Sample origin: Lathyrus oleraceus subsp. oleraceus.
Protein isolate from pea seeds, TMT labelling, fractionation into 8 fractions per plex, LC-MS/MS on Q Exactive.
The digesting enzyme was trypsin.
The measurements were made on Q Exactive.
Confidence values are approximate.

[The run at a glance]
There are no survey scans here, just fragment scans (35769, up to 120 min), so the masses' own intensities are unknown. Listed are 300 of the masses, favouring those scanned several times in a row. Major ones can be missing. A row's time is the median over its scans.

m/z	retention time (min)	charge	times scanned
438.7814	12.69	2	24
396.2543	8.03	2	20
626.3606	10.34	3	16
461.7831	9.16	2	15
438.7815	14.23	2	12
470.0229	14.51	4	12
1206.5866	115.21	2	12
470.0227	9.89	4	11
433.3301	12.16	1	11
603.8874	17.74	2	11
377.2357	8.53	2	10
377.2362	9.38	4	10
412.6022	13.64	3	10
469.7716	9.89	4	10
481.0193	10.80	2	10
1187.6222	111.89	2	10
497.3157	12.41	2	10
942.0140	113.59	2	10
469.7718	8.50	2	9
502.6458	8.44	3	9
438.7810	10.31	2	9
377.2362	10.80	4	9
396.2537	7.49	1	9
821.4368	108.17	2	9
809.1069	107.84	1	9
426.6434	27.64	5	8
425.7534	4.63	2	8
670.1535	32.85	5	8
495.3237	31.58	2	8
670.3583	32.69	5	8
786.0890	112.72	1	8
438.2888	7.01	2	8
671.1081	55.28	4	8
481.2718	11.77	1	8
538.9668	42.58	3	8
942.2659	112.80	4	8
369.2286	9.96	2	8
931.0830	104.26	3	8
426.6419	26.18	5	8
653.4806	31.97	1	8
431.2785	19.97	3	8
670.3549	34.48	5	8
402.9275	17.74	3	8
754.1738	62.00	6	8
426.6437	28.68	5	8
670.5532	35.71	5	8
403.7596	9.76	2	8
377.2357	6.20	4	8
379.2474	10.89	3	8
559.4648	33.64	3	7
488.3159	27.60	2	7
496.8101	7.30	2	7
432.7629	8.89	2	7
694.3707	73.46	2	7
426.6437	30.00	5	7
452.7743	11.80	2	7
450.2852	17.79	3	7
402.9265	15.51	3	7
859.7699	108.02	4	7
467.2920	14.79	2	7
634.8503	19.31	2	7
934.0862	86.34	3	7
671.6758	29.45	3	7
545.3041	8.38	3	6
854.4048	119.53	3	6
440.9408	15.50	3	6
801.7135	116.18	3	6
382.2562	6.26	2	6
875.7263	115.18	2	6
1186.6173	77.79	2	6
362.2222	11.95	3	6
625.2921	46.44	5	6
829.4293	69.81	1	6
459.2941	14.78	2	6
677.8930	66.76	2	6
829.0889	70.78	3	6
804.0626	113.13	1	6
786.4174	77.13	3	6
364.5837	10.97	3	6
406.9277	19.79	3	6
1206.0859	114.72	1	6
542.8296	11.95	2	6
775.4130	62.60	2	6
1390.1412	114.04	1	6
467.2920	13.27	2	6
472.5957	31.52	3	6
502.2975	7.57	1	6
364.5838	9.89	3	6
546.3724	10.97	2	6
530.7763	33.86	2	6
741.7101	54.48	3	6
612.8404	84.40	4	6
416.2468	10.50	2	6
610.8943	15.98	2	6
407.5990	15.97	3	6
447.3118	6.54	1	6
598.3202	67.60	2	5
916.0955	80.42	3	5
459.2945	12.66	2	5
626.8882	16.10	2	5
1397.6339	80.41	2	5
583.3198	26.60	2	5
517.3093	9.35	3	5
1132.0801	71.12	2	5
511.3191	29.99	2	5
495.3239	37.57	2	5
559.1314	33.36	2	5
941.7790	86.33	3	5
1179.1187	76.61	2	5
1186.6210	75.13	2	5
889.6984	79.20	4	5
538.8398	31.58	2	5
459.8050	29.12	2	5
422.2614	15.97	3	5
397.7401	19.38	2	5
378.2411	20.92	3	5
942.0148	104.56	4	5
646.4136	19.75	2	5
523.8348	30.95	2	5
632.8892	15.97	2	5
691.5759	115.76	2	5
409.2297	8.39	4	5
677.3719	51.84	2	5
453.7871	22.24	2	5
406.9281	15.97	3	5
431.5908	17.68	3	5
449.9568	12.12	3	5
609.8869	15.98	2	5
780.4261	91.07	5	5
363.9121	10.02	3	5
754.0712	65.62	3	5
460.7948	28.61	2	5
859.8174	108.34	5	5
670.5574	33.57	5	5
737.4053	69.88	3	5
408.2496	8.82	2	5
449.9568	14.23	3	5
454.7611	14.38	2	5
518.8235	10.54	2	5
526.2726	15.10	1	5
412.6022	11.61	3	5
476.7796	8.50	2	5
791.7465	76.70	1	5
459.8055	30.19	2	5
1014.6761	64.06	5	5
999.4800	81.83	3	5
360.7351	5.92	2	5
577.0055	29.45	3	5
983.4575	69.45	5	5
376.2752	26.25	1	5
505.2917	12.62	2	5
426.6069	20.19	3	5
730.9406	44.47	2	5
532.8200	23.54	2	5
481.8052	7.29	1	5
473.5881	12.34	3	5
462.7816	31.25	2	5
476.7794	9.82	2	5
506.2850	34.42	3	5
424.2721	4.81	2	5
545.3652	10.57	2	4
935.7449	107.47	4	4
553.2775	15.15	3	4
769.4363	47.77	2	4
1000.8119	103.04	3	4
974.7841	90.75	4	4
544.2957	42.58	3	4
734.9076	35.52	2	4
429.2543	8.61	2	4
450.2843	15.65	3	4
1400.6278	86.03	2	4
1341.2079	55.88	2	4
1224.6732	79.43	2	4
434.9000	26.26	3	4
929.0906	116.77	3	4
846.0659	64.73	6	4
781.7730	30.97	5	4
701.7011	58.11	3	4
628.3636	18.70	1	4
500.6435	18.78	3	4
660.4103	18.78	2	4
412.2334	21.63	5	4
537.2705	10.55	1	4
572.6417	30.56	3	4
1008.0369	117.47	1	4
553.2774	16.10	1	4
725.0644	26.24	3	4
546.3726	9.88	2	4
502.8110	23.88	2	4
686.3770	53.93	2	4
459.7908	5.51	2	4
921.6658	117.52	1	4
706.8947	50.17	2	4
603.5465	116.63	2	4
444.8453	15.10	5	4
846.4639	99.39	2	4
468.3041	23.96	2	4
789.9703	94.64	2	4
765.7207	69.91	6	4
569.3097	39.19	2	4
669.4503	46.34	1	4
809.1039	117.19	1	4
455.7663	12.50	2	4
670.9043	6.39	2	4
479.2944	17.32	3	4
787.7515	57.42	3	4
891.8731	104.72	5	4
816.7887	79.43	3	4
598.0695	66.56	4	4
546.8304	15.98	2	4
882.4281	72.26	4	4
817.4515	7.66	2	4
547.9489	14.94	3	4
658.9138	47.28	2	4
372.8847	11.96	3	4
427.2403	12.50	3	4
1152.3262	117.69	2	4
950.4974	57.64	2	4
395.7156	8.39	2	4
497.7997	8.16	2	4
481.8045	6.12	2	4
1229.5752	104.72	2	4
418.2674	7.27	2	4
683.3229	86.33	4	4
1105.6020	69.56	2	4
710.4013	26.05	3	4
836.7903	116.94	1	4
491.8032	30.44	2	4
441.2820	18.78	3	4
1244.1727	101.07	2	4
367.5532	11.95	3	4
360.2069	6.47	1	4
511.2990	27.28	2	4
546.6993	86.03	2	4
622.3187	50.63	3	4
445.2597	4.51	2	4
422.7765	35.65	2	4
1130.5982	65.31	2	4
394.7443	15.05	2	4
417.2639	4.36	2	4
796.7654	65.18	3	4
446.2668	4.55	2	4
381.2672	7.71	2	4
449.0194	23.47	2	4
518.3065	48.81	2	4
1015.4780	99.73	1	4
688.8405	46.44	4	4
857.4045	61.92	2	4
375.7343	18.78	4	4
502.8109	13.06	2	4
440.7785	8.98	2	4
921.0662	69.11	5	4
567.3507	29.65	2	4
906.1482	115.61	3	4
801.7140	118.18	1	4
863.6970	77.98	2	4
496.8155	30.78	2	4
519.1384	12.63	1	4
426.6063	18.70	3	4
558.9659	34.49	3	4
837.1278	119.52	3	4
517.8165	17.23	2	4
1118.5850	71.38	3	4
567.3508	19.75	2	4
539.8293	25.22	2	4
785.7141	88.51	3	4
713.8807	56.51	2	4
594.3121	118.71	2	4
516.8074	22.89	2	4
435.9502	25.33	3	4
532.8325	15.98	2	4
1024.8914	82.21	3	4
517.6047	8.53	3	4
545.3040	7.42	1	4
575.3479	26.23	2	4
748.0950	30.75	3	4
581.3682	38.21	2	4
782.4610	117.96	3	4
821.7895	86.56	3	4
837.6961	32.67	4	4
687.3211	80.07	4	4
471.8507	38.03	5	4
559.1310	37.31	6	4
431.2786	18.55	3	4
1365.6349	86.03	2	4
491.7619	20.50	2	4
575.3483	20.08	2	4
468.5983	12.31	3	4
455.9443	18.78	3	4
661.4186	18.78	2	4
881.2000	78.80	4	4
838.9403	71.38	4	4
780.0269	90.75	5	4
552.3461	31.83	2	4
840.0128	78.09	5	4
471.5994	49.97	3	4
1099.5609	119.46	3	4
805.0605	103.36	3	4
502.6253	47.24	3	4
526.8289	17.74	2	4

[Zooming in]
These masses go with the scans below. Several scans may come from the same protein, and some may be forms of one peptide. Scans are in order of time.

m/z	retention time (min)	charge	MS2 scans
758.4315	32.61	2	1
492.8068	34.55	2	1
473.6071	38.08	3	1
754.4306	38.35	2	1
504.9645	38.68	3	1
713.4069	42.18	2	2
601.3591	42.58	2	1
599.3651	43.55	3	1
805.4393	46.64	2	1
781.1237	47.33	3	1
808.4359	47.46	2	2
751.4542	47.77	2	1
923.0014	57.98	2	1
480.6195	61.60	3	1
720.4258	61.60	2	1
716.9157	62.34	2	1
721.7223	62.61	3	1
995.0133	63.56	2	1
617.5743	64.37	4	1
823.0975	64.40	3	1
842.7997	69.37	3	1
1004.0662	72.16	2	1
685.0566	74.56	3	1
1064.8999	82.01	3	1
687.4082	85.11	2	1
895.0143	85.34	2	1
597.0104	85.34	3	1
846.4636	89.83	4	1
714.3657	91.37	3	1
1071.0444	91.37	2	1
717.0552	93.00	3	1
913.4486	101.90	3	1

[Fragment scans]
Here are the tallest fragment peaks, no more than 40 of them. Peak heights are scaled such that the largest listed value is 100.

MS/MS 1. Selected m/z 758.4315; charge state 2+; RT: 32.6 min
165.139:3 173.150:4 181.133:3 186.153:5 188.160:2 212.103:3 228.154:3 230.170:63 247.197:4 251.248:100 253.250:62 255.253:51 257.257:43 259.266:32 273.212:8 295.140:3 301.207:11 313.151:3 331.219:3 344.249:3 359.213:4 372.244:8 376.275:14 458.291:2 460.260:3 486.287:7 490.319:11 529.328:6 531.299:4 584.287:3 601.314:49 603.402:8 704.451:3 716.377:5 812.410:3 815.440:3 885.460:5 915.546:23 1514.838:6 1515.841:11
Explained peaks:
- y1+ +K[TMT6plex], 376.275
- y2+ +N, 490.319
- y3+ +L, 603.402
- y4+ +T, 704.451
- y6+ +PN, 915.546
- b1+ +[TMT6plex]-A, 301.207
- b2+ +A, 372.244
- b3+ +N, 486.287
- b4+ +D, 601.314
- b6+ +PN, 812.410
- b4-NH3+, 584.287
- a1+, 273.212
- a2+, 344.249
- a3+, 458.291
- int PNT-H2O, 295.140
- int PNT, 313.151
- cleaved tag, 230.170
Top candidate: [TMT6plex]-AANDPNTLNK[TMT6plex], 99%

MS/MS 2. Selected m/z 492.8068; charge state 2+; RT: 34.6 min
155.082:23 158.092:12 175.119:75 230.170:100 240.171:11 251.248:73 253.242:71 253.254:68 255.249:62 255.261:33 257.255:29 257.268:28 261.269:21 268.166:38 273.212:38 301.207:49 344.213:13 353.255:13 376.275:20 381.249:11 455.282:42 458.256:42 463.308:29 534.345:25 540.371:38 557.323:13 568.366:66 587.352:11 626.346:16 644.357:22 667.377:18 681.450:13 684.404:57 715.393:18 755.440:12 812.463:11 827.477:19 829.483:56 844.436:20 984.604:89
Explained peaks:
- y1+ +R, 175.119
- y5+, 587.352
- y6+ +P, 684.404
- b1+ +[TMT6plex]-A, 301.207
- b3+ +PG, 455.282
- b4+ +I, 568.366
- b5+ +I, 681.450
- y1-NH3+, 158.092
- y6-NH3+, 667.377
- a1+, 273.212
- a4+, 540.371
- parent+, 984.604
- int PGI, 268.166
- int PGII, 381.249
- cleaved tag, 230.170
Top candidate: [TMT6plex]-APGIIER, 99%
Likely interfering peptide: [TMT6plex]-NNVSAEVASK[TMT6plex] (3+), giving y1+ 376.275, b2+ 458.256, y2+ 463.308, y3+ 534.345, b3+ 557.323, b4+ 644.357, b5+ 715.393, b6+ 844.436

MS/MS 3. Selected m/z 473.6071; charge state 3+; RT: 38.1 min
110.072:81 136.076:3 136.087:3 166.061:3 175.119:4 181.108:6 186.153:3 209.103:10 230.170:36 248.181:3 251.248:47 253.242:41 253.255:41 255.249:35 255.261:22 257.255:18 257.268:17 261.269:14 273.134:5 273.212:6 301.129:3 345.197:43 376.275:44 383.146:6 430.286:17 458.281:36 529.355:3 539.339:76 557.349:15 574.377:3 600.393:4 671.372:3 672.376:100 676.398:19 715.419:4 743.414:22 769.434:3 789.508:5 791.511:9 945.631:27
Explained peaks:
- y1+ +K[TMT6plex], 376.275
- y2+ +Y, 539.339
- y3+ +H, 676.398
- b1+ +[TMT6plex]-D, 345.197
- b2+ +I, 458.281
- b3+ +V, 557.349
- b4+ +D, 672.376
- b5+ +A, 743.414
- a2+, 430.286
- a3+, 529.355
- a5+, 715.419
- int AH-CO, 181.108
- int AH, 209.103
- int HY-CO, 273.134
- int HY, 301.129
- imm. H, 110.072
- imm. Y, 136.076
- cleaved tag, 230.170
Top candidate: [TMT6plex]-DIVDAHYK[TMT6plex], 99%

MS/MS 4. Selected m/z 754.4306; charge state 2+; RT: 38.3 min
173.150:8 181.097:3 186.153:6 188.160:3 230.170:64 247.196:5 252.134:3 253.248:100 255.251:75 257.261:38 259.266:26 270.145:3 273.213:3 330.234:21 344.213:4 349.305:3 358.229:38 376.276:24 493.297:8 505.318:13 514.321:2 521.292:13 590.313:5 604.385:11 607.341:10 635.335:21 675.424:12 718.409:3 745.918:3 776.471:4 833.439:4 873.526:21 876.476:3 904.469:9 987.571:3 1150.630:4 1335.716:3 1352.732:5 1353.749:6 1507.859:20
Explained peaks:
- y1+ +K[TMT6plex], 376.276
- y2+ +E, 505.318
- y3+ +V, 604.385
- y4+ +A, 675.424
- y5+ +T, 776.471
- y6+ +P, 873.526
- y7+ +N, 987.571
- y8+ +Y, 1150.630
- b1+ +[TMT6plex]-Q, 358.229
- b2+ +Y, 521.292
- b3+ +N, 635.335
- b5+ +PT, 833.439
- b6+ +A, 904.469
- a1+, 330.234
- a2+, 493.297
- a3+, 607.341
- a6+, 876.476
- parent-NH3++, 745.918
- parent+, 1507.859
- int PTA-H2O, 252.134
- int PTA, 270.145
- cleaved tag, 230.170
Top candidate: [TMT6plex]-QYNPTAVEK[TMT6plex], 99%

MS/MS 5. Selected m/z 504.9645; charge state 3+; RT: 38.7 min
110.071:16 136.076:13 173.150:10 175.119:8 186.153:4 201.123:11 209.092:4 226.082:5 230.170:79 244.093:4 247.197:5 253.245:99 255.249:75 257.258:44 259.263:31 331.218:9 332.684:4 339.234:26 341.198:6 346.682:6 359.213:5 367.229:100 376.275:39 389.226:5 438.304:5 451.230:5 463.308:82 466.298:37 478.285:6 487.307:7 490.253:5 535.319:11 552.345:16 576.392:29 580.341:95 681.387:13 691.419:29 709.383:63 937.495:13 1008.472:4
Explained peaks:
- y1+ +K[TMT6plex], 376.275
- y2+ +S, 463.308
- y3+ +I, 576.392
- y4+ +D, 691.419
- b1+ +[TMT6plex]-H, 367.229
- b2+ +V, 466.298
- b3+ +N, 580.341
- b4+ +E, 709.383
- b6+ +LD, 937.495
- b4-NH3++, 346.682
- a1+, 339.234
- a2+, 438.304
- a3+, 552.345
- a4+, 681.387
- int IS, 201.123
- int NE-H2O, 226.082
- int NE, 244.093
- imm. H, 110.071
- cleaved tag, 230.170
Top candidate: [TMT6plex]-HVNELDISK[TMT6plex], 99%

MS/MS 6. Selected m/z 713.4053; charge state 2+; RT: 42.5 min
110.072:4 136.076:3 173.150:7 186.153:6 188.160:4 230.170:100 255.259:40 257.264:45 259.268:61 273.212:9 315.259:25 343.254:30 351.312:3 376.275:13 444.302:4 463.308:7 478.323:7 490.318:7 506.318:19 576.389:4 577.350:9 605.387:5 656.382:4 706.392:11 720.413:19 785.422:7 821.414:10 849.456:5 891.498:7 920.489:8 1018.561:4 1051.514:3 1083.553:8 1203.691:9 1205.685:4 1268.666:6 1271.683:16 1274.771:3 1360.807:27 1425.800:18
Explained peaks:
- y1+ +K[TMT6plex], 376.275
- y2+ +N, 490.318
- y3+ +S, 577.350
- y4+ +E, 706.392
- y5+ +D, 821.414
- y6+ +V, 920.489
- y7+ +Y, 1083.553
- b1+ +[TMT6plex]-L, 343.254
- b2+ +Y, 506.318
- b3+ +V, 605.387
- b4+ +D, 720.413
- b5+ +E, 849.456
- a1+, 315.259
- a2+, 478.323
- parent+, 1425.800
- imm. Y, 136.076
- cleaved tag, 230.170
Top candidate: [TMT6plex]-LYVDESNK[TMT6plex], 99%

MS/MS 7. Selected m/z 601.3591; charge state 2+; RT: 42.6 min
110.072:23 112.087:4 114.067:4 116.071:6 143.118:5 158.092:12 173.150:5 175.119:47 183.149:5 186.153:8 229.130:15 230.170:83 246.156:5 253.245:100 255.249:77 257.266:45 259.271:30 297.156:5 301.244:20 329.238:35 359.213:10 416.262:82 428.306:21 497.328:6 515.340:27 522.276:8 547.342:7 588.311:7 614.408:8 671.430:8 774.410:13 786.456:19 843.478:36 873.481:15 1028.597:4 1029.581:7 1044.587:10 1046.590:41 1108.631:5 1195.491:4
Explained peaks:
- y1+ +R, 175.119
- y2+ +A, 246.156
- y4+ +GI, 416.262
- y6+ +GD, 588.311
- y8+ +SV, 774.410
- y9+ +V, 873.481
- b1+ +[TMT6plex]-V, 329.238
- b2+ +V, 428.306
- b3+ +S, 515.340
- b4+ +V, 614.408
- b5+ +G, 671.430
- b6+ +D, 786.456
- b7+ +G, 843.478
- y1-NH3+, 158.092
- y2-NH3+, 229.130
- b3-H2O+, 497.328
- a1+, 301.244
- imm. R-NH3, 112.087
- cleaved tag, 230.170
Top candidate: [TMT6plex]-VVSVGDGIAR, 99%

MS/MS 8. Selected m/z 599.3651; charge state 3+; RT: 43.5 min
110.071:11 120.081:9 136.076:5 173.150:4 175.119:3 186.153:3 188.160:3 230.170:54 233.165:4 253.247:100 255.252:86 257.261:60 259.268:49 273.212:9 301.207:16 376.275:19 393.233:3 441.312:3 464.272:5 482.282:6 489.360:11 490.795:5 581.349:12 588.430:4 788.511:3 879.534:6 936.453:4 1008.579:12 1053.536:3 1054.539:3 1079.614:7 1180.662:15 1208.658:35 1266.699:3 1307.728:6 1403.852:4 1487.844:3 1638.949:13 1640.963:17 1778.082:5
Explained peaks:
- y1+ +K[TMT6plex], 376.275
- y2+ +L, 489.360
- y3+ +V, 588.430
- y5+ +AE, 788.511
- y8+ +K[TMT6plex]EE, 1403.852
- b1+ +[TMT6plex]-Y, 393.233
- b3+ +K[TMT6plex]E, 879.534
- b4+ +E, 1008.579
- b5+ +A, 1079.614
- b6+ +E, 1208.658
- b7+ +V, 1307.728
- a6+, 1180.662
- imm. Y, 136.076
- cleaved tag, 230.170
Top candidate: [TMT6plex]-YK[TMT6plex]EEAEVLK[TMT6plex], 99%

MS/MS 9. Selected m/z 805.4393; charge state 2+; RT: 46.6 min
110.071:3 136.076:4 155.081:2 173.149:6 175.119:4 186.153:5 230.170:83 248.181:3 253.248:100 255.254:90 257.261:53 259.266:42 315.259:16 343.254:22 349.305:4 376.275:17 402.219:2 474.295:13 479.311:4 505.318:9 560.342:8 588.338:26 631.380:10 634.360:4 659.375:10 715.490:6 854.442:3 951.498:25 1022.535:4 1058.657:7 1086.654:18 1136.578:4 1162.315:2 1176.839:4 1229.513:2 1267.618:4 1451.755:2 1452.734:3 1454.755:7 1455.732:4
Explained peaks:
- y1+ +K[TMT6plex], 376.275
- y2+ +E, 505.318
- y3+ +E, 634.360
- y5+ +GY, 854.442
- y6+ +P, 951.498
- y7+ +A, 1022.535
- y8+ +N, 1136.578
- y9+ +M, 1267.618
- b1+ +[TMT6plex]-I, 343.254
- b2+ +M, 474.295
- b3+ +N, 588.338
- b4+ +A, 659.375
- a1+, 315.259
- a3+, 560.342
- a4+, 631.380
- imm. Y, 136.076
- cleaved tag, 230.170
Top candidate: [TMT6plex]-IMNAPGYEEK[TMT6plex], 99%

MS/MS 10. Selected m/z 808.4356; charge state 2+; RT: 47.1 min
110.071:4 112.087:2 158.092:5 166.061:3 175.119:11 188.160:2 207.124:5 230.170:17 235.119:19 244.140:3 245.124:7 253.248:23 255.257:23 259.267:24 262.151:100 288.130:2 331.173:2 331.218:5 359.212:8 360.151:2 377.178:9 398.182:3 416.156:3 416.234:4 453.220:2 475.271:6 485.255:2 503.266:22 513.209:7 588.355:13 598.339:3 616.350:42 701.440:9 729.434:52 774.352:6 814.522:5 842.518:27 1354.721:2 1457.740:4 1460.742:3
Explained peaks: -
Top candidate: none found

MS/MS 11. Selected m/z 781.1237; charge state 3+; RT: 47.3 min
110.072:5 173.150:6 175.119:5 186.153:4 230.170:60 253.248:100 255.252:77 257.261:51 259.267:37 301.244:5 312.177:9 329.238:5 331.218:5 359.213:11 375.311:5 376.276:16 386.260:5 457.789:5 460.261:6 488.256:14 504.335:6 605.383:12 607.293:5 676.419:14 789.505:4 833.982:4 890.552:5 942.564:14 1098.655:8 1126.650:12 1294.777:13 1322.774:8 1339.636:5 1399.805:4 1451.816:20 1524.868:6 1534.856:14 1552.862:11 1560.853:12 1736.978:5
Explained peaks:
- y1+ +K[TMT6plex], 376.276
- y2+ +Q, 504.335
- y3+ +T, 605.383
- y4+ +A, 676.419
- y5+ +L, 789.505
- y6+ +T, 890.552
- y11+, 1399.805
- b1+ +[TMT6plex]-E, 359.213
- b2+ +E, 488.256
- b4+ +PK[TMT6plex], 942.564
- b6+ +PS, 1126.650
- b8+ +PV, 1322.774
- b9+ +E, 1451.816
- b10+ +T, 1552.862
- b12+ +LA, 1736.978
- b10-H2O+, 1534.856
- a1+, 331.218
- a2+, 460.261
- a6+, 1098.655
- a8+, 1294.777
- a10+, 1524.868
- cleaved tag, 230.170
Top candidate: [TMT6plex]-EEPK[TMT6plex]PSPVETLATQK[TMT6plex], 99%

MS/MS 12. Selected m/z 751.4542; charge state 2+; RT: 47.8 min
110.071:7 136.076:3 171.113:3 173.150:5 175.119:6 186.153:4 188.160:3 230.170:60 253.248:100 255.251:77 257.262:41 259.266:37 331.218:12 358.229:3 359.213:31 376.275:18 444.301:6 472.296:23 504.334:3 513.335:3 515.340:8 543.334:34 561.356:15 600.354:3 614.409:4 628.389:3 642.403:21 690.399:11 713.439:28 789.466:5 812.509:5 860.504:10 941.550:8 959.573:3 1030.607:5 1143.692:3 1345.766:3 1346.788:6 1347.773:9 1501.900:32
Explained peaks:
- y1+ +K[TMT6plex], 376.275
- y2+ +Q, 504.334
- y3+ +G, 561.356
- y4+ +E, 690.399
- y5+ +V, 789.466
- y6+ +A, 860.504
- y7+ +V, 959.573
- y8+ +A, 1030.607
- y9+ +L, 1143.692
- b1+ +[TMT6plex]-E, 359.213
- b2+ +L, 472.296
- b3+ +A, 543.334
- b4+ +V, 642.403
- b5+ +A, 713.439
- b6+ +V, 812.509
- b7+ +E, 941.550
- a1+, 331.218
- a2+, 444.301
- a3+, 515.340
- a4+, 614.409
- parent+, 1501.900
- cleaved tag, 230.170
Top candidate: [TMT6plex]-ELAVAVEGQK[TMT6plex], 99%

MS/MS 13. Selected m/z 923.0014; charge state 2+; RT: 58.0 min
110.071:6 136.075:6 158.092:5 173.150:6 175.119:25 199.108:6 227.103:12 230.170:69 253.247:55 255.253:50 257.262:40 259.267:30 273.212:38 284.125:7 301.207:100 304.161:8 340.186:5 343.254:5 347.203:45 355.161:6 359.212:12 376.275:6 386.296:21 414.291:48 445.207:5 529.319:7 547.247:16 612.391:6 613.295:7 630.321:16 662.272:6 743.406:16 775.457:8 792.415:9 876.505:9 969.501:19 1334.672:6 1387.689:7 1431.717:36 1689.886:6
Explained peaks:
- y1+ +R, 175.119
- y3+ +AT, 347.203
- y6+ +PAD, 630.321
- y7+ +I, 743.406
- y9+ +PE, 969.501
- y12+ +TYT, 1334.672
- y13+ +P, 1431.717
- b1+ +[TMT6plex]-A, 301.207
- b2+ +L, 414.291
- b4+ +PT, 612.391
- b5+ +Y, 775.457
- b6+ +T, 876.505
- y1-NH3+, 158.092
- y4-NH3+, 445.207
- y6-NH3+, 613.295
- a1+, 273.212
- a2+, 386.296
- int PT, 199.108
- int PE, 227.103
- int PAD, 284.125
- int PEI, 340.186
- int PADA, 355.161
- imm. Y, 136.075
- cleaved tag, 230.170
Top candidate: [TMT6plex]-ALPTYTPEIPADATR, 99%

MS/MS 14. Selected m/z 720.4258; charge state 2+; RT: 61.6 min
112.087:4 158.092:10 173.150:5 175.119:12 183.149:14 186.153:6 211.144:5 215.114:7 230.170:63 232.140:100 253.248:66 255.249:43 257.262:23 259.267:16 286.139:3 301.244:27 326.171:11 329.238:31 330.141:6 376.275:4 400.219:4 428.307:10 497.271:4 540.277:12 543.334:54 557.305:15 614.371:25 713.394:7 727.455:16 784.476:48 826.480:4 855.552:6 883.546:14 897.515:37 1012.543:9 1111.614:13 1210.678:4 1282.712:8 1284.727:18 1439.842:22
Explained peaks:
- y1+ +R, 175.119
- y2+ +G, 232.140
- y5+ +PID, 557.305
- y7+ +GV, 713.394
- y8+ +L, 826.480
- y9+ +A, 897.515
- y10+ +D, 1012.543
- y11+ +V, 1111.614
- b1+ +[TMT6plex]-V, 329.238
- b2+ +V, 428.307
- b3+ +D, 543.334
- b4+ +A, 614.371
- b5+ +L, 727.455
- b6+ +G, 784.476
- b7+ +V, 883.546
- y1-NH3+, 158.092
- y2-NH3+, 215.114
- y3-NH3+, 330.141
- y5-NH3+, 540.277
- a1+, 301.244
- a7+, 855.552
- parent+, 1439.842
- int PI-CO, 183.149
- int PI, 211.144
- int VDA, 286.139
- int PID, 326.171
- imm. R-NH3, 112.087
- cleaved tag, 230.170
Top candidate: [TMT6plex]-VVDALGVPIDGR, 99%

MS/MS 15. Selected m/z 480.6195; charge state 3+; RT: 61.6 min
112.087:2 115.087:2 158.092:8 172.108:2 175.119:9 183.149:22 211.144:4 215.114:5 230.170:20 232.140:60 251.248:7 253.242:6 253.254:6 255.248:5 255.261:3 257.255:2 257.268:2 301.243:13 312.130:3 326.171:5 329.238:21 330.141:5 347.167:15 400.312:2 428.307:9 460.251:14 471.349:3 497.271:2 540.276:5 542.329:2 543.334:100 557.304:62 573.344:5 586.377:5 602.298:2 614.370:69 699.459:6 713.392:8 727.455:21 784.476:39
The same neutral mass as scan 14, in a different charge state and at about the same time. Recurring here: scan 14's b3+, b4+, b5+, b6+, y1+, y2+, y5+ and y7+.
Explained peaks:
- y1+ +R, 175.119
- y2+ +G, 232.140
- y3+ +D, 347.167
- y4+ +I, 460.251
- y5+ +P, 557.304
- y7+ +GV, 713.392
- b1+ +[TMT6plex]-V, 329.238
- b2+ +V, 428.307
- b3+ +D, 543.334
- b4+ +A, 614.370
- b5+ +L, 727.455
- b6+ +G, 784.476
- y1-NH3+, 158.092
- y2-NH3+, 215.114
- y3-NH3+, 330.141
- y5-NH3+, 540.276
- a1+, 301.243
- a2+, 400.312
- a4+, 586.377
- a5+, 699.459
- int PI-CO, 183.149
- int PI, 211.144
- int PID, 326.171
- imm. R-NH3, 112.087
- cleaved tag, 230.170
Top candidate: [TMT6plex]-VVDALGVPIDGR, 99%

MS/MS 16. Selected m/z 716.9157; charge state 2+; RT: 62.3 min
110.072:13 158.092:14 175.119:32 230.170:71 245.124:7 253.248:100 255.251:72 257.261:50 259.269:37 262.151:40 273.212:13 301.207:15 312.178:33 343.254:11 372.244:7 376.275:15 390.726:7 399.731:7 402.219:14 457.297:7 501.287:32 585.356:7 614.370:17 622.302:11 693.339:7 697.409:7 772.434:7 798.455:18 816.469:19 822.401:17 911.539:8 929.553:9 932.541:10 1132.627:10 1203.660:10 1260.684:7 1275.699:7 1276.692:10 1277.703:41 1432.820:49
Explained peaks:
- y1+ +R, 175.119
- y2+ +S, 262.151
- y8+, 932.541
- y10+ +AE, 1132.627
- b1+ +[TMT6plex]-A, 301.207
- b2+ +A, 372.244
- b3+ +E, 501.287
- b4+ +L, 614.370
- b6+ +TT, 816.469
- b7+ +L, 929.553
- y1-NH3+, 158.092
- y2-NH3+, 245.124
- b5-H2O+, 697.409
- b6-H2O+, 798.455
- b7-H2O+, 911.539
- a1+, 273.212
- parent+, 1432.820
- cleaved tag, 230.170
Top candidate: [TMT6plex]-AAELTTLLESR, 99%

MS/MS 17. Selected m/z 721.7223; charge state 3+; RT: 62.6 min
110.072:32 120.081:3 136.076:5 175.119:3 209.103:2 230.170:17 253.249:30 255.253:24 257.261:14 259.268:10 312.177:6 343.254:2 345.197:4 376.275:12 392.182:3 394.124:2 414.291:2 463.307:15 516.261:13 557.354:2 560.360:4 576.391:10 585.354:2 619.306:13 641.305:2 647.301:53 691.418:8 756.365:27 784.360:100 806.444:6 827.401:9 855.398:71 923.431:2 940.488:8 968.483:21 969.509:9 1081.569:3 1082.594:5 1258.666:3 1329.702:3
Explained peaks:
- y1+ +K[TMT6plex], 376.275
- y2+ +S, 463.307
- y3+ +L, 576.391
- y4+ +D, 691.418
- y5+ +D, 806.444
- y6+ +Y, 969.509
- y7+ +I, 1082.594
- b1+ +[TMT6plex]-D, 345.197
- b3+ +NG, 516.261
- b4+ +M, 647.301
- b5+ +H, 784.360
- b6+ +A, 855.398
- b7+ +L, 968.483
- b8+ +I, 1081.569
- a4+, 619.306
- a5+, 756.365
- a6+, 827.401
- a7+, 940.488
- int HA, 209.103
- int IYD, 392.182
- int YDD, 394.124
- imm. H, 110.072
- imm. Y, 136.076
- cleaved tag, 230.170
Top candidate: [TMT6plex]-DNGMHALIIYDDLSK[TMT6plex], 99%

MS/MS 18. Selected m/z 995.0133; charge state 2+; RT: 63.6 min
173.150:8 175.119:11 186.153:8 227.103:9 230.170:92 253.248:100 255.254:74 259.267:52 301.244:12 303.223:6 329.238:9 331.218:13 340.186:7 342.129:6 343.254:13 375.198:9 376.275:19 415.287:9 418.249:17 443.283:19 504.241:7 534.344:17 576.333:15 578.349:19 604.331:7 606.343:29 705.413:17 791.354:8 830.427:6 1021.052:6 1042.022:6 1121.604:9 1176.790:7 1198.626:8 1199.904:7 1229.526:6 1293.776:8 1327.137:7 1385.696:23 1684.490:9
Explained peaks:
- y1+ +R, 175.119
- y3+ +AE, 375.198
- y4+ +E, 504.241
- y7+ +SAE, 791.354
- y13+, 1385.696
- b1+ +[TMT6plex]-T, 331.218
- b2+ +S, 418.249
- b3+ +W, 604.331
- b5+ +PE, 830.427
- a1+, 303.223
- a3+, 576.333
- cleaved tag, 230.170
Top candidate: [TMT6plex]-TSWPELVGVSAEEAER, 99%

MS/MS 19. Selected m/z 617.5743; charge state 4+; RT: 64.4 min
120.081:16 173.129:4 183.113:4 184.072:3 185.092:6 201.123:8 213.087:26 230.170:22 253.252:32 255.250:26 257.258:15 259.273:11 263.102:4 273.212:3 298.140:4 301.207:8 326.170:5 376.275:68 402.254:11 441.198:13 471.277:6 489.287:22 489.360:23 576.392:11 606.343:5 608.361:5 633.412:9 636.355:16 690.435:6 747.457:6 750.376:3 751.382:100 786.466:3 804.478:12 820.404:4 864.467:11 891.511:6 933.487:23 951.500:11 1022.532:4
Explained peaks:
- y1+ +K[TMT6plex], 376.275
- y2+ +I, 489.360
- y3+ +S, 576.392
- y4+ +G, 633.412
- y5+ +G, 690.435
- y6+ +G, 747.457
- y7+ +G, 804.478
- y8+ +S, 891.511
- b1+ +[TMT6plex]-A, 301.207
- b2+ +T, 402.254
- b3+ +S, 489.287
- b4+ +F, 636.355
- b5+ +D, 751.382
- b6+ +L, 864.467
- b7+ +S, 951.500
- b8+ +A, 1022.532
- y7-H2O+, 786.466
- y14-NH3++, 750.376
- b3-H2O+, 471.277
- b7-H2O+, 933.487
- a1+, 273.212
- a4+, 608.361
- int LS-CO, 173.129
- int LS-H2O, 183.113
- int PD-CO, 185.092
- int LS, 201.123
- int PD, 213.087
- int FD, 263.102
- int PDL, 326.170
- int PDLD, 441.198
- imm. F, 120.081
- cleaved tag, 230.170
Top candidate: [TMT6plex]-ATSFDLSAPDLDNSGGGGSIK[TMT6plex], 99%

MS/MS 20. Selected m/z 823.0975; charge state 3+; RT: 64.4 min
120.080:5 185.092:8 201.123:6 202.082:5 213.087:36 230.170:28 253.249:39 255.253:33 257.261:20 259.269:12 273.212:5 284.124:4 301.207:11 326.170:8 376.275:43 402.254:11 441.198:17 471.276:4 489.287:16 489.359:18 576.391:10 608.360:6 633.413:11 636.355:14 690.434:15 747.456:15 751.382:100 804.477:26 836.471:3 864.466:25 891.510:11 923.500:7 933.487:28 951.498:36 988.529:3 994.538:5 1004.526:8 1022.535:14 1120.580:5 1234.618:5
Same neutral mass as scan 19, in a different charge state and at about the same time. Shared peaks include scan 19's y1+, y2+, y3+, y4+, y5+, y6+, y7+ and y8+.
Explained peaks:
- y1+ +K[TMT6plex], 376.275
- y2+ +I, 489.359
- y3+ +S, 576.391
- y4+ +G, 633.413
- y5+ +G, 690.434
- y6+ +G, 747.456
- y7+ +G, 804.477
- y8+ +S, 891.510
- y10+ +DN, 1120.580
- b1+ +[TMT6plex]-A, 301.207
- b2+ +T, 402.254
- b3+ +S, 489.287
- b4+ +F, 636.355
- b5+ +D, 751.382
- b6+ +L, 864.466
- b7+ +S, 951.498
- b8+ +A, 1022.535
- b10+ +PD, 1234.618
- y9-NH3+, 988.529
- b3-H2O+, 471.276
- b7-H2O+, 933.487
- b8-H2O+, 1004.526
- a1+, 273.212
- a4+, 608.360
- a6+, 836.471
- a7+, 923.500
- a8+, 994.538
- int PD-CO, 185.092
- int LS, 201.123
- int NS, 202.082
- int PD, 213.087
- int APD, 284.124
- int PDL, 326.170
- int PDLD, 441.198
- imm. F, 120.080
- cleaved tag, 230.170
Top candidate: [TMT6plex]-ATSFDLSAPDLDNSGGGGSIK[TMT6plex], 99%

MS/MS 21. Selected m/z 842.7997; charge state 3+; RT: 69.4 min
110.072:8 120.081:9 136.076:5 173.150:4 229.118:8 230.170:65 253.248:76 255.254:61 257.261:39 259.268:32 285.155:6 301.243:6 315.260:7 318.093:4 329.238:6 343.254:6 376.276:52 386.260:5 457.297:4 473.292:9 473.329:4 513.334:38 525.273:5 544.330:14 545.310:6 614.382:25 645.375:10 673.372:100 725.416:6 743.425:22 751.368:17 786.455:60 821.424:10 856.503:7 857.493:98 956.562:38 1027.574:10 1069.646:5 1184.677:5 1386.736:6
Explained peaks:
- y1+ +K[TMT6plex], 376.276
- y2+ +H, 513.334
- y3+ +T, 614.382
- y4+ +E, 743.425
- y5+ +I, 856.503
- y7+ +GN, 1027.574
- b1+ +[TMT6plex]-V, 329.238
- b2+ +G, 386.260
- b3+ +S, 473.292
- b4+ +A, 544.330
- b5+ +E, 673.372
- b6+ +I, 786.455
- b7+ +A, 857.493
- b8+ +V, 956.562
- b9+ +L, 1069.646
- b10+ +D, 1184.677
- b12+ +SD, 1386.736
- y4-H2O+, 725.416
- a1+, 301.243
- a5+, 645.375
- int LD, 229.118
- int LGN, 285.155
- int DSD, 318.093
- imm. H, 110.072
- cleaved tag, 230.170
Top candidate: [TMT6plex]-VGSAEIAVLDSDLGNIETHK[TMT6plex], 99%

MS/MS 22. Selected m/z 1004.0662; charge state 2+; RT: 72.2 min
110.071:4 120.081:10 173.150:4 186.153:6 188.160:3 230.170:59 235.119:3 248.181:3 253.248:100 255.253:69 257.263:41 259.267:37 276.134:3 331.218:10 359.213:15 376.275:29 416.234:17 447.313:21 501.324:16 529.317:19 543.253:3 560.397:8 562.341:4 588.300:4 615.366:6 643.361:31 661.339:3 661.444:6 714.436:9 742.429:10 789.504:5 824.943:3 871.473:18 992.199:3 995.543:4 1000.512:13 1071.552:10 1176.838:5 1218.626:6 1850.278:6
Explained peaks:
- y1+ +K[TMT6plex], 376.275
- y2+ +A, 447.313
- y3+ +I, 560.397
- y4+ +T, 661.444
- y5+ +Q, 789.504
- b1+ +[TMT6plex]-E, 359.213
- b2+ +G, 416.234
- b3+ +I, 529.317
- b4+ +N, 643.361
- b5+ +V, 742.429
- b6+ +E, 871.473
- b7+ +E, 1000.512
- b8+ +A, 1071.552
- b9+ +F, 1218.626
- a1+, 331.218
- a3+, 501.324
- a4+, 615.366
- a5+, 714.436
- parent-NH3++, 995.543
- int FQ, 276.134
- imm. F, 120.081
- cleaved tag, 230.170
Top candidate: [TMT6plex]-EGINVEEAFQTIAK[TMT6plex], 99%

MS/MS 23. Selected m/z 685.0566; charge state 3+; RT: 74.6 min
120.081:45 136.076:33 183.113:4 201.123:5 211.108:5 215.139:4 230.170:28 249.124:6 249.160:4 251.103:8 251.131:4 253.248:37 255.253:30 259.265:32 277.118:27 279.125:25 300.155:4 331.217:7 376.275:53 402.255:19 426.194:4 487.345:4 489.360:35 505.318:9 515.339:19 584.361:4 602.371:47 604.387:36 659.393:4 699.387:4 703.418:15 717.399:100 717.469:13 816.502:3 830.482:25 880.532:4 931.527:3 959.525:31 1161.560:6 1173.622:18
Explained peaks:
- y1+ +K[TMT6plex], 376.275
- y2+ +I, 489.360
- y3+ +D, 604.387
- y4+ +I, 717.469
- y5+ +Y, 880.532
- b1+ +[TMT6plex]-T, 331.217
- b2+ +A, 402.255
- b3+ +I, 515.339
- b4+ +S, 602.371
- b5+ +D, 717.399
- b6+ +I, 830.482
- b7+ +E, 959.525
- b9+ +VD, 1173.622
- b4-H2O+, 584.361
- b5-H2O+, 699.387
- a3+, 487.345
- a7+, 931.527
- int IS-H2O, 183.113
- int IS, 201.123
- imm. Y, 136.076
- cleaved tag, 230.170
Top candidate: [TMT6plex]-TAISDIEVDYIDIK[TMT6plex], 99%

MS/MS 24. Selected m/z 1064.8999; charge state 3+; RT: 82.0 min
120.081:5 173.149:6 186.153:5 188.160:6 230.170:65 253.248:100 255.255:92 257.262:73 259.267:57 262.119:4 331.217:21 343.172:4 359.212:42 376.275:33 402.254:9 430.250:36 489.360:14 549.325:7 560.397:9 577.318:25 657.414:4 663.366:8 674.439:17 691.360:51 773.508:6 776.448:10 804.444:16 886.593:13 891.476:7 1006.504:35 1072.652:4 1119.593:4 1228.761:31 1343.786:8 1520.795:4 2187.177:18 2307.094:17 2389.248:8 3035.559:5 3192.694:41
Explained peaks:
- y1+ +K[TMT6plex], 376.275
- y2+ +L, 489.360
- y3+ +A, 560.397
- y4+ +N, 674.439
- y5+ +V, 773.508
- y6+ +L, 886.593
- y8+ +AD, 1072.652
- y9+ +R, 1228.761
- y10+ +D, 1343.786
- y18+, 2187.177
- y20+ +SD, 2389.248
- b1+ +[TMT6plex]-E, 359.212
- b2+ +A, 430.250
- b3+ +F, 577.318
- b4+ +N, 691.360
- b5+ +I, 804.444
- b6+ +S, 891.476
- b7+ +D, 1006.504
- b8+ +L, 1119.593
- b19+, 2307.094
- y4-NH3+, 657.414
- a1+, 331.217
- a2+, 402.254
- a3+, 549.325
- a4+, 663.366
- a5+, 776.448
- parent+, 3192.694
- int FN, 262.119
- int DRA, 343.172
- imm. F, 120.081
- cleaved tag, 230.170
Top candidate: [TMT6plex]-EAFNISDLSSALNEEDRADLVNALK[TMT6plex], 99%

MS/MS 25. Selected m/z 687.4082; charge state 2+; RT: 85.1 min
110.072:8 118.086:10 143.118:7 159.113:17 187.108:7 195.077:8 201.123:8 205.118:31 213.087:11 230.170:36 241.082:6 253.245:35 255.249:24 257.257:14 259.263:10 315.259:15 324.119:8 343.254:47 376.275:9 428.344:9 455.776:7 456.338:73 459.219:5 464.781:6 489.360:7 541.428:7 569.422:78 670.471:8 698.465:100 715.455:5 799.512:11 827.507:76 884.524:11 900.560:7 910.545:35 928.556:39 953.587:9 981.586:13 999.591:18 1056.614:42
Explained peaks:
- y1+ +V, 118.086
- y2+ +S, 205.118
- b1+ +[TMT6plex]-L, 343.254
- b2+ +L, 456.338
- b3+ +L, 569.422
- b4+ +E, 698.465
- b5+ +E, 827.507
- b6+ +T, 928.556
- b7+ +A, 999.591
- b8+ +G, 1056.614
- y2-H2O+, 187.108
- b6-H2O+, 910.545
- b7-H2O+, 981.586
- a1+, 315.259
- a2+, 428.344
- a3+, 541.428
- a4+, 670.471
- a5+, 799.512
- a6+, 900.560
- int LS, 201.123
- cleaved tag, 230.170
Top candidate: [TMT6plex]-LLLEETAGLSV, 99%

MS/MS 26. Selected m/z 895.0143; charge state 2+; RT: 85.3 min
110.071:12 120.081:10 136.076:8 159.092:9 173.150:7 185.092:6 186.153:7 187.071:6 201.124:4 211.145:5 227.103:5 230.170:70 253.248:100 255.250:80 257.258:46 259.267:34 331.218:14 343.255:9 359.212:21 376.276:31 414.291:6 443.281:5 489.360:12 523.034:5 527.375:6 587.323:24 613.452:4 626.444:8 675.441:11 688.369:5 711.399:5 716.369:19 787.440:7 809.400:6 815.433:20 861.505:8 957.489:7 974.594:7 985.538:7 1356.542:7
Explained peaks:
- y1+ +K[TMT6plex], 376.276
- y2+ +L, 489.360
- y3+ +W, 675.441
- y5+ +GE, 861.505
- y6+ +L, 974.594
- b1+ +[TMT6plex]-E, 359.212
- b3+ +LD, 587.323
- b4+ +E, 716.369
- b5+ +V, 815.433
- b7+ +LG, 985.538
- a1+, 331.218
- a4+, 688.369
- a5+, 787.440
- imm. W, 159.092
- cleaved tag, 230.170
Top candidate: [TMT6plex]-ELDEVLGEWLK[TMT6plex], 99%

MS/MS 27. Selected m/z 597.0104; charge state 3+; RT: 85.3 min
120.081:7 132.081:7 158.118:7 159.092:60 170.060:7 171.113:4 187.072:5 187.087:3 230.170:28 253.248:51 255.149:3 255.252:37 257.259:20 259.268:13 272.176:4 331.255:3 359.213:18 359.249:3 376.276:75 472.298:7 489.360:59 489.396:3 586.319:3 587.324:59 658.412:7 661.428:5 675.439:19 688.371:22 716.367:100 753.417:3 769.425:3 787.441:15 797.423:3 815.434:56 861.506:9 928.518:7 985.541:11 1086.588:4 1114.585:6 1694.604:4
Same neutral mass as scan 26, in a different charge state and at about the same time. Recurring here: that scan's b3+, b4+, b5+, b7+, y1+, y2+, y3+ and y5+.
Explained peaks:
- y1+ +K[TMT6plex], 376.276
- y2+ +L, 489.360
- y3+ +W, 675.439
- y5+ +GE, 861.506
- b1+ +[TMT6plex]-E, 359.213
- b2+ +L, 472.298
- b3+ +D, 587.324
- b4+ +E, 716.367
- b5+ +V, 815.434
- b6+ +L, 928.518
- b7+ +G, 985.541
- b8+ +E, 1114.585
- y1-NH3+, 359.249
- y3-NH3+, 658.412
- b5-H2O+, 797.423
- a4+, 688.371
- a5+, 787.441
- a8+, 1086.588
- int LG, 171.113
- int GE, 187.072
- imm. W, 159.092
- cleaved tag, 230.170
Top candidate: [TMT6plex]-ELDEVLGEWLK[TMT6plex], 99%

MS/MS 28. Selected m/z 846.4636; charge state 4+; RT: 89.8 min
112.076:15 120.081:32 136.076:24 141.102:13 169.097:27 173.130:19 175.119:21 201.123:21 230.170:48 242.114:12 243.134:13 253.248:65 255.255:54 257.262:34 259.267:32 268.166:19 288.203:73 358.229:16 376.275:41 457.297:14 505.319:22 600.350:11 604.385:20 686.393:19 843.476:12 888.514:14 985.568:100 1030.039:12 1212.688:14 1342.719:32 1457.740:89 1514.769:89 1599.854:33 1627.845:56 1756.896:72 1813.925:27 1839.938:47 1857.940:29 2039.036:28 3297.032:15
Explained peaks:
- y1+ +R, 175.119
- y2+ +L, 288.203
- y8+, 888.514
- y9+ +P, 985.568
- y11+ +NL, 1212.688
- b1+ +[TMT6plex]-Q, 358.229
- b2+ +V, 457.297
- b6+, 843.476
- b10+, 1342.719
- b11+ +D, 1457.740
- b12+ +G, 1514.769
- b13+ +I, 1627.845
- b14+ +E, 1756.896
- b15+ +T, 1857.940
- b15-H2O+, 1839.938
- a13+, 1599.854
- int PA-CO, 141.102
- int PA, 169.097
- int TV-CO, 173.130
- int TV, 201.123
- int IE, 243.134
- int PAV, 268.166
- cleaved tag, 230.170
Top candidate: [TMT6plex]-QVATVDREVDDGIETISLNLPAVITTDLR, 99%

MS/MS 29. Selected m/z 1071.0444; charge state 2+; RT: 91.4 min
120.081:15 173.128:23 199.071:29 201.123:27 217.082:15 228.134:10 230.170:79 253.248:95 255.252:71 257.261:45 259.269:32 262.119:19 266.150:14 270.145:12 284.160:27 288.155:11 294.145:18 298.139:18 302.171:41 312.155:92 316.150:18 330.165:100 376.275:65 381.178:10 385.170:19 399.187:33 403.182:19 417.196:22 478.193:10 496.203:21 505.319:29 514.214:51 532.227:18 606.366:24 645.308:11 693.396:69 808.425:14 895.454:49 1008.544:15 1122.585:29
Explained peaks:
- y1+ +K[TMT6plex], 376.275
- y2+ +E, 505.319
- y3+ +T, 606.366
- y4+ +S, 693.396
- y5+ +D, 808.425
- y6+ +S, 895.454
- y7+ +L, 1008.544
- y8+ +N, 1122.585
- b2+ +[Acetyl]-SS, 217.082
- b3+ +L, 330.165
- b4+ +S, 417.196
- b5+ +D, 532.227
- b6+ +L, 645.308
- b2-H2O+, 199.071
- b3-H2O+, 312.155
- b4-H2O+, 399.187
- b5-H2O+, 514.214
- a3+, 302.171
- int SL-CO, 173.128
- int SL, 201.123
- int IN, 228.134
- int NF, 262.119
- int SLS-H2O, 270.145
- int SLS, 288.155
- int LSD-H2O, 298.139
- int LSD, 316.150
- int SLSD, 403.182
- imm. F, 120.081
- cleaved tag, 230.170
Top candidate: [Acetyl]-SSLSDLINFNLSDSTEK[TMT6plex], 99%

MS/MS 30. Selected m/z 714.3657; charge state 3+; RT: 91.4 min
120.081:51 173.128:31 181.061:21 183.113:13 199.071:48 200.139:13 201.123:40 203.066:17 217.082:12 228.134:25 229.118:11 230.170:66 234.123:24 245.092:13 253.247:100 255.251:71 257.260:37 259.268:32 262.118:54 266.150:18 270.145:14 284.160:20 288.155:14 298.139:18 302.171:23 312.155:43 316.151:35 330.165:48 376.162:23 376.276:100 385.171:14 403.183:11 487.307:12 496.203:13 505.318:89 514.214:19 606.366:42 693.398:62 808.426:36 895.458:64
The same neutral mass as scan 29, at another charge and at about the same time. Recurring here: that scan's b2+, b3+, y1+, y2+, y3+, y4+, y5+ and y6+.
Explained peaks:
- y1+ +K[TMT6plex], 376.276
- y2+ +E, 505.318
- y3+ +T, 606.366
- y4+ +S, 693.398
- y5+ +D, 808.426
- y6+ +S, 895.458
- b2+ +[Acetyl]-SS, 217.082
- b3+ +L, 330.165
- y2-H2O+, 487.307
- b2-H2O+, 199.071
- b3-H2O+, 312.155
- b5-H2O+, 514.214
- a3+, 302.171
- int SL-CO, 173.128
- int SL-H2O, 183.113
- int IN-CO, 200.139
- int SL, 201.123
- int SD, 203.066
- int IN, 228.134
- int DL, 229.118
- int NF-CO, 234.123
- int NF, 262.118
- int SLS-H2O, 270.145
- int SLS, 288.155
- int LSD-H2O, 298.139
- int LSD, 316.151
- int NFN, 376.162
- int SLSD, 403.183
- imm. F, 120.081
- cleaved tag, 230.170
Top candidate: [Acetyl]-SSLSDLINFNLSDSTEK[TMT6plex], 99%

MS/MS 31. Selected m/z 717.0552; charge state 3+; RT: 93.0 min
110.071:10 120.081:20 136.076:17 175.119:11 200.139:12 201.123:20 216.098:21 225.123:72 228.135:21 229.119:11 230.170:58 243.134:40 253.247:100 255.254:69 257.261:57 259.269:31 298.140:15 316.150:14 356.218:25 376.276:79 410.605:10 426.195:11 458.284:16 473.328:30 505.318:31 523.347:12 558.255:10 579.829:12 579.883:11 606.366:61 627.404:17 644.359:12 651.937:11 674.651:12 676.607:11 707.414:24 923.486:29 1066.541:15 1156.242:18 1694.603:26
Explained peaks:
- y1+ +K[TMT6plex], 376.276
- y2+ +E, 505.318
- y3+ +T, 606.366
- y4+ +T, 707.414
- y6+ +SE, 923.486
- b2+ +[Acetyl]-SL, 243.134
- b3+ +L, 356.218
- b2-H2O+, 225.123
- int LSD-H2O, 298.140
- int LSD, 316.150
- cleaved tag, 230.170
Top candidate: [Acetyl]-SLLSDLTNINLSETTEK[TMT6plex], 90%

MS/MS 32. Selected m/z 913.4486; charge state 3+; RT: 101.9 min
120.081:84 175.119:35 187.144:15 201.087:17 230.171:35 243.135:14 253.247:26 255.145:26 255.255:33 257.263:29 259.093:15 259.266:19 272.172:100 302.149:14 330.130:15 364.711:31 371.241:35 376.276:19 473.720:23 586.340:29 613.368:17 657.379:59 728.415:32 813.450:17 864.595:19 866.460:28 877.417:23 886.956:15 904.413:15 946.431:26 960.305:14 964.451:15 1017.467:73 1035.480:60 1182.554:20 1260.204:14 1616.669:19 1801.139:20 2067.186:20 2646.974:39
Explained peaks:
- y1+ +R, 175.119
- y2+ +P, 272.172
- y3+ +V, 371.241
- y5+ +EL, 613.368
- y7+ +AE, 813.450
- b3+ +[+229.1629]-VQE, 586.340
- b4+ +A, 657.379
- b5+ +A, 728.415
- b6+ +C[+45.9877], 877.417
- b7+ +S, 964.451
- b8+ +A, 1035.480
- b9+ +F, 1182.554
- y2-NH3+, 255.145
- b7-H2O+, 946.431
- b8-H2O+, 1017.467
- int EA, 201.087
- int LE, 243.135
- int EE, 259.093
- int EEA, 330.130
- imm. F, 120.081
- cleaved tag, 230.171
Top candidate: [+229.1629]-VQEAAC[+45.9877]SAFATLEEEAAEELVPR, 90%

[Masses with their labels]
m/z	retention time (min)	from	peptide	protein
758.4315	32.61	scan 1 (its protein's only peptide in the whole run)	[TMT6plex]-AANDPNTLNK[TMT6plex]	IFR (rests on one peptide)
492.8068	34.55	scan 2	[TMT6plex]-APGIIER	ATPA
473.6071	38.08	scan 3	[TMT6plex]-DIVDAHYK[TMT6plex]	GS3A (or a close relative)
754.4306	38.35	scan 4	[TMT6plex]-QYNPTAVEK[TMT6plex]	Valine--tRNA ligase, mitochondrial (A0A9D4WEE0)
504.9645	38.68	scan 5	[TMT6plex]-HVNELDISK[TMT6plex]	Cytochrome P450 (A0A9D5BGF8)
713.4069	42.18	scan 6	[TMT6plex]-LYVDESNK[TMT6plex]	Uncharacterized protein (A0A9D4X1Z9)
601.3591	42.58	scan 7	[TMT6plex]-VVSVGDGIAR	ATPA
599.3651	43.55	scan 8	[TMT6plex]-YK[TMT6plex]EEAEVLK[TMT6plex]	transketolase (A0A9D4VXU0)
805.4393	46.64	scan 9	[TMT6plex]-IMNAPGYEEK[TMT6plex]	Valine--tRNA ligase, mitochondrial (A0A9D4WEE0)
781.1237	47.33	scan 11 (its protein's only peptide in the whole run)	[TMT6plex]-EEPK[TMT6plex]PSPVETLATQK[TMT6plex]	Proton pump-interactor 1 (A0A9D4WZB2) (rests on one peptide)
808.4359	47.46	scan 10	not assigned	-
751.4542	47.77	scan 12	[TMT6plex]-ELAVAVEGQK[TMT6plex]	Valine--tRNA ligase, mitochondrial (A0A9D4WEE0)
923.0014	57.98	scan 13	[TMT6plex]-ALPTYTPEIPADATR	transketolase (A0A9D4VXU0)
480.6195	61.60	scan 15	[TMT6plex]-VVDALGVPIDGR	ATPA
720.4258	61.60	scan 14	[TMT6plex]-VVDALGVPIDGR	ATPA
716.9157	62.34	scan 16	[TMT6plex]-AAELTTLLESR	ATPA
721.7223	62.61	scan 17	[TMT6plex]-DNGMHALIIYDDLSK[TMT6plex]	ATPA
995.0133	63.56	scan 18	[TMT6plex]-TSWPELVGVSAEEAER	Uncharacterized protein (A0A9D4X1Z9)
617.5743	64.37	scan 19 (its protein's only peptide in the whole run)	[TMT6plex]-ATSFDLSAPDLDNSGGGGSIK[TMT6plex]	Protein FATTY ACID EXPORT 2, chloroplastic (A0A9D5AQ56) (rests on one peptide)
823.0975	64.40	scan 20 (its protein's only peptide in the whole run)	[TMT6plex]-ATSFDLSAPDLDNSGGGGSIK[TMT6plex]	Protein FATTY ACID EXPORT 2, chloroplastic (A0A9D5AQ56) (rests on one peptide)
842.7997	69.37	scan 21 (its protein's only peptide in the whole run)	[TMT6plex]-VGSAEIAVLDSDLGNIETHK[TMT6plex]	Dolichyl-diphosphooligosaccharide--protein glycosyltransferase subunit 2 (A0A9D5A592) (rests on one peptide)
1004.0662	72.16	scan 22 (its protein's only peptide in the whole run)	[TMT6plex]-EGINVEEAFQTIAK[TMT6plex]	Ras-related protein Rab7 (P31022) (rests on one peptide)
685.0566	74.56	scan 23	[TMT6plex]-TAISDIEVDYIDIK[TMT6plex]	Valine--tRNA ligase, mitochondrial (A0A9D4WEE0)
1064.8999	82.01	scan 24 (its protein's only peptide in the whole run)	[TMT6plex]-EAFNISDLSSALNEEDRADLVNALK[TMT6plex]	Nucleosome assembly protein 1 (A0A9D5GYE0) (rests on one peptide)
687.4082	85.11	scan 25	[TMT6plex]-LLLEETAGLSV	Valine--tRNA ligase, mitochondrial (A0A9D4WEE0)
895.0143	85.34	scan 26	[TMT6plex]-ELDEVLGEWLK[TMT6plex]	Cytochrome P450 (A0A9D5BGF8)
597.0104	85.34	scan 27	[TMT6plex]-ELDEVLGEWLK[TMT6plex]	Cytochrome P450 (A0A9D5BGF8)
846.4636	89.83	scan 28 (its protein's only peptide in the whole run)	[TMT6plex]-QVATVDREVDDGIETISLNLPAVITTDLR	Electron transfer flavoprotein subunit beta (A0A9D4WAS6) (rests on one peptide)
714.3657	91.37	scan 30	[Acetyl]-SSLSDLINFNLSDSTEK[TMT6plex]	GS3A (or a close relative)
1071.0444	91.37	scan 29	[Acetyl]-SSLSDLINFNLSDSTEK[TMT6plex]	GS3A (or a close relative)
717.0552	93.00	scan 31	[Acetyl]-SLLSDLTNINLSETTEK[TMT6plex]	a variant or close relative of GS3A
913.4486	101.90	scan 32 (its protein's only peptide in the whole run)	[+229.1629]-VQEAAC[+45.9877]SAFATLEEEAAEELVPR	Transportin-1 (A0A9D4WHM3) (rests on one peptide)

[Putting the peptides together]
- Scans 2, 7, 14, 15, 16 and 17: 5 peptides of ATP synthase subunit alpha, mitochondrial (ATPA, P05493). These scans cover residues 7-17, 33-42, 109-120, 135-141 and 262-276 of its 507 residues.
- Scans 3, 29, 30 and 31: 3 peptides of Glutamine synthetase root isozyme A (GS3A, P07694) or of its close relatives.
- Scans 4, 9, 12, 23 and 25: 5 peptides of Valine--tRNA ligase, mitochondrial (KIW84_065453, A0A9D4WEE0). These scans cover residues 95-103, 272-285, 687-696, 1008-1017 and 1037-1047 of its 1047 residues.
- Scans 5, 26 and 27: 2 peptides of Cytochrome P450 (KIW84_012024, A0A9D5BGF8). These scans cover residues 263-273 and 363-371 of its 529 residues.
- Scans 6 and 18: 2 peptides of Uncharacterized protein (KIW84_056032, A0A9D4X1Z9). These scans cover residues 70-85 and 116-123 of its 131 residues.
- Scans 8 and 13: 2 peptides of transketolase (KIW84_076434, A0A9D4VXU0). These scans cover residues 395-403 and 417-431 of its 738 residues.